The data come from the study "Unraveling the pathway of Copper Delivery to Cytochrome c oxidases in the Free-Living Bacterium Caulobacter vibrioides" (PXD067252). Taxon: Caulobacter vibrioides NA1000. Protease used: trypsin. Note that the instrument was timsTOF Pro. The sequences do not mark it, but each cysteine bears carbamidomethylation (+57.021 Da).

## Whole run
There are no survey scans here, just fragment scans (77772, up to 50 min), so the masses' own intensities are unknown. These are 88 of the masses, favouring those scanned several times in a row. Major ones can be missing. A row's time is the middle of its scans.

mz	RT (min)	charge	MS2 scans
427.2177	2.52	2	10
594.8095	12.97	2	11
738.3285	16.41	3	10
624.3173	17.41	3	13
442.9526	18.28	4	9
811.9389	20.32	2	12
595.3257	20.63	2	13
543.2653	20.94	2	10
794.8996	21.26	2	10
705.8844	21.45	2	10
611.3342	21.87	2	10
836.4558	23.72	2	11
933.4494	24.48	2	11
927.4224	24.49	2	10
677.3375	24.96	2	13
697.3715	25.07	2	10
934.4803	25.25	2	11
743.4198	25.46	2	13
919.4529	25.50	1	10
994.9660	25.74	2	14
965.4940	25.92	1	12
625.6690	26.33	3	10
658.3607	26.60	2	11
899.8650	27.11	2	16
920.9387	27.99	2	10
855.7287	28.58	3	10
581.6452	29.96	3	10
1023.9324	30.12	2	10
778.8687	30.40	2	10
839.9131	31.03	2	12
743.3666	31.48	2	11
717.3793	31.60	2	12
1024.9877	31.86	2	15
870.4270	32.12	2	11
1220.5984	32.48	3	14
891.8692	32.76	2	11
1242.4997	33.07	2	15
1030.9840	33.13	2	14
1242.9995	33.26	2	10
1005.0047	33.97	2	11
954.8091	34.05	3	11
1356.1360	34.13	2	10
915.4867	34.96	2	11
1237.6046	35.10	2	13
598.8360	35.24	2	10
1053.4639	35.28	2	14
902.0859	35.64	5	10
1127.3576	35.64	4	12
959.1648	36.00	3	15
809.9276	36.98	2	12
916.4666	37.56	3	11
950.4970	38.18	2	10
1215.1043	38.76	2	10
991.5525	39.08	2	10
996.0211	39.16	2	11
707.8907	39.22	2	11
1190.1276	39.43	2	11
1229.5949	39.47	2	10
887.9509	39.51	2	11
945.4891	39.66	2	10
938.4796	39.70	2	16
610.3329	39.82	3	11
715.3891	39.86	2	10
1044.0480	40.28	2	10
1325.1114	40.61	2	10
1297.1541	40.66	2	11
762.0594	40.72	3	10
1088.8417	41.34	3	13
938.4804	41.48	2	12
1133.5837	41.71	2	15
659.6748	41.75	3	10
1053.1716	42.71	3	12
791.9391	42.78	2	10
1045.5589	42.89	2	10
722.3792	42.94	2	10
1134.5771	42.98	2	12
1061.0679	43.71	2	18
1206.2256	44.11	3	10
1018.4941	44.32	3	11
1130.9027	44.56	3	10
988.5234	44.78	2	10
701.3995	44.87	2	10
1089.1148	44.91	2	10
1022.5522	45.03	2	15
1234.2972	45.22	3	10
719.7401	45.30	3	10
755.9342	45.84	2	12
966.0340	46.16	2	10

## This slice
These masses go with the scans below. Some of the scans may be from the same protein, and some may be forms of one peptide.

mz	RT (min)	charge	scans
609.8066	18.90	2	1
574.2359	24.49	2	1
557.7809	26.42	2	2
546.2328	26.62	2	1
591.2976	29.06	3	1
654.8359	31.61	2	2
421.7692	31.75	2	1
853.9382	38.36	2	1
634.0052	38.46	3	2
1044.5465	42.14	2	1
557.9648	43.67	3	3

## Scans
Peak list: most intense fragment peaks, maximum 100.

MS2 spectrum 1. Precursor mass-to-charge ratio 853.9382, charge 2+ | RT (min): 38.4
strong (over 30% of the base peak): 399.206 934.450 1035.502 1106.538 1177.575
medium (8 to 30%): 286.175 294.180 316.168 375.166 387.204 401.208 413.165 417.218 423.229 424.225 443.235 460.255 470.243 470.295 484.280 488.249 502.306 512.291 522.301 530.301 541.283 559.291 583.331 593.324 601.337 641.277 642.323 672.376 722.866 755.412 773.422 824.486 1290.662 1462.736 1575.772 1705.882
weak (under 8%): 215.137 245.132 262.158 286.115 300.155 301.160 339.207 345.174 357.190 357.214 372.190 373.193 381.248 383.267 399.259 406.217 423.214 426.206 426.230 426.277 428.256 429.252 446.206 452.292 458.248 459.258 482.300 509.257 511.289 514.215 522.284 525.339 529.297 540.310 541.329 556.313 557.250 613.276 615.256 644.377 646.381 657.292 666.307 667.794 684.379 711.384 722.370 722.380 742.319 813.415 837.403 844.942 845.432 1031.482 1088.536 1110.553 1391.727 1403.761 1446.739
Rank 1: IMATLAATPDEAVEFK
Match probability: 99%
Other candidates: n/a
From: MarR/EmrR family transcriptional regulator (CCNA_00924, A0A0H3C5Y3)
Explained peaks: {"215.137": "int. TL", "245.132": "b2+", "286.175": "int. ATL", "294.180": "y2+", "300.155": "int. EAV", "316.168": "b3+", "357.214": "int. ATLA", "399.206": "b4-H2O+", "413.165": "int. PDEA", "417.218": "b4+", "423.229": "y3+", "502.306": "a5+", "509.257": "y9-H2O++", "512.291": "b5-H2O+", "522.284": "y4+", "530.301": "b5+", "583.331": "b6-H2O+", "593.324": "y5+", "601.337": "b6+", "641.277": "int. PDEAVE", "644.377": "a7+", "672.376": "b7+", "722.370": "y6+", "722.866": "y14-H2O++", "755.412": "b8-H2O+", "773.422": "b8+", "837.403": "y7+", "844.942": "prec-H2O++", "845.432": "prec-NH3++", "934.450": "y8+", "1035.502": "y9+", "1088.536": "y10-H2O+", "1106.538": "y10+", "1177.575": "y11+", "1290.662": "y12+", "1391.727": "y13+", "1462.736": "y14+", "1575.772": "y15-H2O+"}

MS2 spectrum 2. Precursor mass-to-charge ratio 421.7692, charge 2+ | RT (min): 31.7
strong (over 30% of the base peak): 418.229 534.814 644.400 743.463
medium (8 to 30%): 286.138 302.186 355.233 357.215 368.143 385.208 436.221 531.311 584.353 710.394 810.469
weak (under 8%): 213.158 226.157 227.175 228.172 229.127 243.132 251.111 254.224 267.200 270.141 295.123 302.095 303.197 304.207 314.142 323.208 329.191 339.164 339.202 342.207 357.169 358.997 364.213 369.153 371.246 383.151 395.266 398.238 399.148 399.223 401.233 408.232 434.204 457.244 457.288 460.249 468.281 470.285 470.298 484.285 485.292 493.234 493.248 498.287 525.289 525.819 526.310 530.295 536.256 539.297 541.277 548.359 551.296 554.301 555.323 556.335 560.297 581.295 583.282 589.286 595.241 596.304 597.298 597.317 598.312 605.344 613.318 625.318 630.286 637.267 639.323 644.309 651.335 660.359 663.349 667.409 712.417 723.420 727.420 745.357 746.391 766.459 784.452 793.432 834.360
Rank 1: no reliable match

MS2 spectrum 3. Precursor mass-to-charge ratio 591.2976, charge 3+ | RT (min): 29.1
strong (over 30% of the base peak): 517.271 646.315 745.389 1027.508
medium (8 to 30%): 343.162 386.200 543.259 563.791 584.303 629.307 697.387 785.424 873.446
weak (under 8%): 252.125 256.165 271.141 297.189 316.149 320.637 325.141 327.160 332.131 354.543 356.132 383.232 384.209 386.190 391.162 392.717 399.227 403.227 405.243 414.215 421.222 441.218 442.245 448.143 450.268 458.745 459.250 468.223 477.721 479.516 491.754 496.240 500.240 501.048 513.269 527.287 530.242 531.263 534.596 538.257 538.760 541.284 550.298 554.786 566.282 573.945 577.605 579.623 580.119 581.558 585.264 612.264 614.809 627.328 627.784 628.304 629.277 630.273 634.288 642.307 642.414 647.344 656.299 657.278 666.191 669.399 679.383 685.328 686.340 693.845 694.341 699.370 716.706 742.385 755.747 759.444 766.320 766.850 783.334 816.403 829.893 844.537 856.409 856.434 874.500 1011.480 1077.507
Rank 1: AKGEPTLSDQVENLDR
Match probability: 99%
Other candidates: n/a
From: LuxR-like DNA-binding protein (CCNA_00823, A0A0H3C4P0)
Explained peaks: {"316.149": "int. LSD", "343.162": "int. DQV", "386.200": "b4+", "392.717": "b8++", "403.227": "y3+", "441.218": "b9-H2O++", "500.240": "y4-NH3+", "517.271": "y4+", "538.257": "y9++", "538.760": "y9++ isotope", "554.786": "b11-H2O++", "563.791": "b11++", "566.282": "b6-H2O+", "584.303": "b6+", "628.304": "b12++", "629.277": "y5-NH3+", "642.307": "int. PTLSDQ", "646.315": "y5+", "679.383": "b7-H2O+", "685.328": "b13++", "693.845": "y12++", "697.387": "b7+", "745.389": "y6+", "856.409": "y7-NH3+", "873.446": "y7+", "1027.508": "b10+"}

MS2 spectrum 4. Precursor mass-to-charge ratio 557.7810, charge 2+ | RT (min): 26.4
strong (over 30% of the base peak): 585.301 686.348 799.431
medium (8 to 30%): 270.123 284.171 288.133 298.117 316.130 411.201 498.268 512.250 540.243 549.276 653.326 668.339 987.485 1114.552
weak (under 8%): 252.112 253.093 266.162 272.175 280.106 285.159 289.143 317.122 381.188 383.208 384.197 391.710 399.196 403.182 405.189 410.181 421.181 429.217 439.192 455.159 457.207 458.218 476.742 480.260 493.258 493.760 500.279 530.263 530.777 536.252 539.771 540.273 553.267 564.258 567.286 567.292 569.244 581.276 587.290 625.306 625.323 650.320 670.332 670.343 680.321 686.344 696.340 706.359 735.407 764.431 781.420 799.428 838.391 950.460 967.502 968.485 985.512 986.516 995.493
Rank 1: EWLTSVDHK
Match probability: 99%
Other candidates: n/a
From: Quinol cytochrome oxidase polypeptide I (qoxB, A0A0H3C8Y3)
Explained peaks: {"253.093": "int. DH", "266.162": "y2-H2O+", "284.171": "y2+", "288.133": "a2+", "298.117": "b2-H2O+", "316.130": "b2+", "381.188": "y3-H2O+", "391.710": "y7-NH3++", "399.196": "y3+", "403.182": "int. TSVD", "411.201": "b3-H2O+", "429.217": "b3+", "439.192": "int. SVDH", "480.260": "y4-H2O+", "493.258": "y8++", "498.268": "y4+", "512.250": "b4-H2O+", "530.263": "b4+", "567.286": "y5-H2O+", "585.301": "y5+", "668.339": "y6-H2O+", "686.348": "y6+", "781.420": "y7-H2O+", "799.431": "y7+", "967.502": "y8-H2O+", "968.485": "y8-NH3+", "985.512": "y8+", "986.516": "y8+ isotope", "1114.552": "prec+"}

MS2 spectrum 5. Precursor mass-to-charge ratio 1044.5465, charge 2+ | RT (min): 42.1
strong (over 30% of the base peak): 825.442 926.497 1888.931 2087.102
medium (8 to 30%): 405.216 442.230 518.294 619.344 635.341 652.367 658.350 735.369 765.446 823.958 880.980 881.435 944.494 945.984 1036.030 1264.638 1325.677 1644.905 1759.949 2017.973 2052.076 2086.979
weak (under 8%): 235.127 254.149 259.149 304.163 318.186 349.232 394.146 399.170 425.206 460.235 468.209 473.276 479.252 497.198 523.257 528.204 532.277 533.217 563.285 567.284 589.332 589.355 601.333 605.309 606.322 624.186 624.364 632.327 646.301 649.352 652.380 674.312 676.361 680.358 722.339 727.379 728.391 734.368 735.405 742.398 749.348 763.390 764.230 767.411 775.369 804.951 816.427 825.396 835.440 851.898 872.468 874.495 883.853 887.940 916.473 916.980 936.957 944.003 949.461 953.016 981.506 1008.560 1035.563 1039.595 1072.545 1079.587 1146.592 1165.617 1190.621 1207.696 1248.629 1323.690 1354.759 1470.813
Rank 1: unknown
A peptide near this m/z would explain some peaks: VVENPIINQVVFEGNSSLK, 2+, precursor 1043.56. Ions: b4+ 442.230, b6+ 652.367, y7+ 734.368, b7+ 765.446, y8+ 881.435, y15+ 1644.905

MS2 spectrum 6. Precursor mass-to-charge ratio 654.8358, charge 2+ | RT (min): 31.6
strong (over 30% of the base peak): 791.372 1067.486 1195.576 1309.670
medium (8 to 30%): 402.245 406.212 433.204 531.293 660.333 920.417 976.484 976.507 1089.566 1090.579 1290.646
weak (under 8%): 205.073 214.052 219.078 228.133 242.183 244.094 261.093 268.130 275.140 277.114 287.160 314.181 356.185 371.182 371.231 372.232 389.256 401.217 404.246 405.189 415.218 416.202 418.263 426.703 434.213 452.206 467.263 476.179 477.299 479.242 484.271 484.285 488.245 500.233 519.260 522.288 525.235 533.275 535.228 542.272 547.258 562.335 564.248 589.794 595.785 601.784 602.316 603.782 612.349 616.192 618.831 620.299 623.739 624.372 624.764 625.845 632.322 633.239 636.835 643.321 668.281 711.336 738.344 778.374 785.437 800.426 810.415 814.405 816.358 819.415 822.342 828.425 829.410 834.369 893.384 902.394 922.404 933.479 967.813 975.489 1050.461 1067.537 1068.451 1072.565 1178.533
Rank 1: unknown

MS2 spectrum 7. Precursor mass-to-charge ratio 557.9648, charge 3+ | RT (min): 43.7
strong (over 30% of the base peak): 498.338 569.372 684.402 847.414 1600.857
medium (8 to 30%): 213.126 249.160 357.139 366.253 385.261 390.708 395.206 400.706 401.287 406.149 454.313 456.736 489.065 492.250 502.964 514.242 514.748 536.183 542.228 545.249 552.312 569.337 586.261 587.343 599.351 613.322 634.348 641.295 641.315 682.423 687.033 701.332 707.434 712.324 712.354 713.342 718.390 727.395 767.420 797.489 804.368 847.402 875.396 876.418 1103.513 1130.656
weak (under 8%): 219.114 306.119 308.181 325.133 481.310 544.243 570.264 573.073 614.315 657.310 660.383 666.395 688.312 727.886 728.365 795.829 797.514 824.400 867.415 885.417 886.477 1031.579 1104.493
Rank 1: AFADHVAYLDALLRP
Match probability: 99%
Other candidates: n/a
From: MarR/EmrR family transcriptional regulator (CCNA_00924, A0A0H3C5Y3)
Explained peaks: {"219.114": "b2+", "385.261": "y3+", "454.313": "int. ALLR", "481.310": "y4-NH3+", "498.338": "y4+", "514.242": "a5+", "542.228": "b5+", "569.372": "y5+", "641.295": "b6+", "666.395": "y6-H2O+", "684.402": "y6+", "712.354": "b7+", "718.390": "y13-H2O++", "727.395": "y13++", "797.489": "y7+", "847.414": "a8+", "875.396": "b8+", "1031.579": "y9+", "1103.513": "b10+", "1130.656": "y10+", "1600.857": "y14+"}

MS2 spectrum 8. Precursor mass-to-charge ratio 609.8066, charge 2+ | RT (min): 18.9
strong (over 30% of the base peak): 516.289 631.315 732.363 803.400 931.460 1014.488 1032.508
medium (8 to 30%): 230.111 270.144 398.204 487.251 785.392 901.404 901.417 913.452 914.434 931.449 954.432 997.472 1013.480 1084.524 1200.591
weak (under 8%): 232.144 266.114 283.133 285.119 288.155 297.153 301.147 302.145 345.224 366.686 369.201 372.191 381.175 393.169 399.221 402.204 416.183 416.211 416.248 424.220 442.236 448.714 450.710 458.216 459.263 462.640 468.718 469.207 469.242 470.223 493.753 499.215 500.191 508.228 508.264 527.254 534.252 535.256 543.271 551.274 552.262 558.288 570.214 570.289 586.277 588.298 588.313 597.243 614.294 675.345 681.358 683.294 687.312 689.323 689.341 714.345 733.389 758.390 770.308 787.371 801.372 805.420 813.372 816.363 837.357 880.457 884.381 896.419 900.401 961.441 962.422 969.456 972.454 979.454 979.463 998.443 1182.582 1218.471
Rank 1: SVTQATDGNLGR
Match probability: 99%
Other candidates: n/a
From: MarR/EmrR family transcriptional regulator (CCNA_00924, A0A0H3C5Y3)
Explained peaks: {"230.111": "int. TQ", "232.144": "y2+", "270.144": "b3-H2O+", "288.155": "b3+", "345.224": "y3+", "366.686": "y7++", "398.204": "b4-H2O+", "402.204": "y8++", "416.211": "b4+", "442.236": "y4-NH3+", "459.263": "y4+", "469.242": "b5-H2O+", "470.223": "b5-NH3+", "487.251": "b5+", "516.289": "y5+", "570.289": "b6-H2O+", "588.298": "b6+", "614.294": "y6-NH3+", "631.315": "y6+", "732.363": "y7+", "785.392": "y8-H2O+", "803.400": "y8+", "913.452": "y9-H2O+", "914.434": "y9-NH3+", "931.460": "y9+", "969.456": "b10-H2O+", "1014.488": "y10-H2O+", "1032.508": "y10+"}

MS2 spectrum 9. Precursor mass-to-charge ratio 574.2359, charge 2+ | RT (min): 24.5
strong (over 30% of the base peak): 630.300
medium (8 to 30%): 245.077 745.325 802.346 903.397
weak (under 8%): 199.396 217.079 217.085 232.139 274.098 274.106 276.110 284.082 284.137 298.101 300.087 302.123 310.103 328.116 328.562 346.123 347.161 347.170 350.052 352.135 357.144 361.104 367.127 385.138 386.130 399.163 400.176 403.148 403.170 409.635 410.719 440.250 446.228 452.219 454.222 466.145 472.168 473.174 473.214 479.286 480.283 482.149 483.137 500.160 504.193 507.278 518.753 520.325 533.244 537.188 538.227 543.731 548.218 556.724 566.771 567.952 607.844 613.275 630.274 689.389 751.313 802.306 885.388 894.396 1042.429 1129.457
Rank 1: DETGDPWDGR
Match probability: 99%
Other candidates: n/a
From: Quinol cytochrome oxidase polypeptide I (qoxB, A0A0H3C8Y3)
Explained peaks: {"217.079": "a2+", "232.139": "y2+", "245.077": "b2+", "284.137": "int. PW", "328.116": "b3-H2O+", "346.123": "b3+", "347.170": "y3+", "385.138": "b4-H2O+", "399.163": "int. DPW", "403.148": "b4+", "500.160": "b5-H2O+", "533.244": "y4+", "613.275": "y5-NH3+", "630.300": "y5+", "745.325": "y6+", "802.346": "y7+", "885.388": "y8-H2O+", "903.397": "y8+"}

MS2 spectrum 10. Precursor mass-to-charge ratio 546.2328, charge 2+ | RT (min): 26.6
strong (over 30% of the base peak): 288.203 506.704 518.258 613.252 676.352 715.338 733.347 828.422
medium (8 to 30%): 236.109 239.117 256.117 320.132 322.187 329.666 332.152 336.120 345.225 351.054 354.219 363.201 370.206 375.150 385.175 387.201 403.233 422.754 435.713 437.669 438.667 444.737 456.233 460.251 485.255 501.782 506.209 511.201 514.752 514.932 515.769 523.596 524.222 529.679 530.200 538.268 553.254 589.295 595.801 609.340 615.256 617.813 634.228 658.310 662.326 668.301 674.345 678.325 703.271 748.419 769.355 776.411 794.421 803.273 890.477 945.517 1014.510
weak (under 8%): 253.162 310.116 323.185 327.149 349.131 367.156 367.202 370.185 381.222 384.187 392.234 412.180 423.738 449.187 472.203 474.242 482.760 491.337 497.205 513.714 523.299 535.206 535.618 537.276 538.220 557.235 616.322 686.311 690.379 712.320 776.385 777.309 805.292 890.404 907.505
Rank 1: unidentified

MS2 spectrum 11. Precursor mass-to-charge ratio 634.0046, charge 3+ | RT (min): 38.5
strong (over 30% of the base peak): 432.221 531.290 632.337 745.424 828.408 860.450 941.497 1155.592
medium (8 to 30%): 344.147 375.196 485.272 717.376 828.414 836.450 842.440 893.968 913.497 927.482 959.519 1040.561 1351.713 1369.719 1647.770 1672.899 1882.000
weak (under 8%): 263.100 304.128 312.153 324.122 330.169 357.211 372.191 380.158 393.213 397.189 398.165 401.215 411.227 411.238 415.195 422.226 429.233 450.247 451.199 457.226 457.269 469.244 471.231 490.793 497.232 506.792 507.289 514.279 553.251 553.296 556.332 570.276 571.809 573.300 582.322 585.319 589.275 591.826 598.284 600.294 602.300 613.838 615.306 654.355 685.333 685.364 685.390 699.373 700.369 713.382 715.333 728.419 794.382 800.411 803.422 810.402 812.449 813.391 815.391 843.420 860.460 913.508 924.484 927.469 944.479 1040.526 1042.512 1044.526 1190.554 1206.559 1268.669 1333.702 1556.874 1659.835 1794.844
Rank 1: IAPDDMAARTLLDLASAR
Match probability: 40%
Other candidates: other (confidence 60%)
From: Xanthine dehydrogenase (B7Z12_01560, A0A258DET8), if the peptide is right
Explained peaks: {"471.231": "b9++", "615.306": "y6-NH3+", "632.337": "y6+", "745.424": "y7+", "893.968": "y17++", "1042.512": "b10+", "1155.592": "b11+", "1268.669": "b12+"}

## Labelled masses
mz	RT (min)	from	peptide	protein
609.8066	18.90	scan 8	SVTQATDGNLGR	MarR/EmrR family transcriptional regulator (A0A0H3C5Y3)
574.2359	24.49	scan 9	DETGDPWDGR	qoxB
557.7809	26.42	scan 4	EWLTSVDHK	qoxB
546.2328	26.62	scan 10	unlabelled	-
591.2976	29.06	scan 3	AKGEPTLSDQVENLDR	LuxR-like DNA-binding protein (A0A0H3C4P0)
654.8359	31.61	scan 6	unlabelled	-
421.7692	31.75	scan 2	unlabelled	-
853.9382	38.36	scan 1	IMATLAATPDEAVEFK	MarR/EmrR family transcriptional regulator (A0A0H3C5Y3)
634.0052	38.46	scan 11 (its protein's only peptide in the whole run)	IAPDDMAARTLLDLASAR (only a guess)	Xanthine dehydrogenase (A0A258DET8), if the peptide is right (rests on one peptide)
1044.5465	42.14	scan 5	unlabelled	-
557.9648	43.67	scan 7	AFADHVAYLDALLRP	MarR/EmrR family transcriptional regulator (A0A0H3C5Y3)

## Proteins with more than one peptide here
- Scans 1, 7 and 8: 3 peptides of MarR/EmrR family transcriptional regulator (CCNA_00924, A0A0H3C5Y3). These scans cover residues 13-28, 32-43 and 78-92 of its 92 residues.
- Scans 4 and 9: 2 peptides of Quinol cytochrome oxidase polypeptide I (qoxB, A0A0H3C8Y3). These scans cover residues 55-63 and 536-545 of its 665 residues.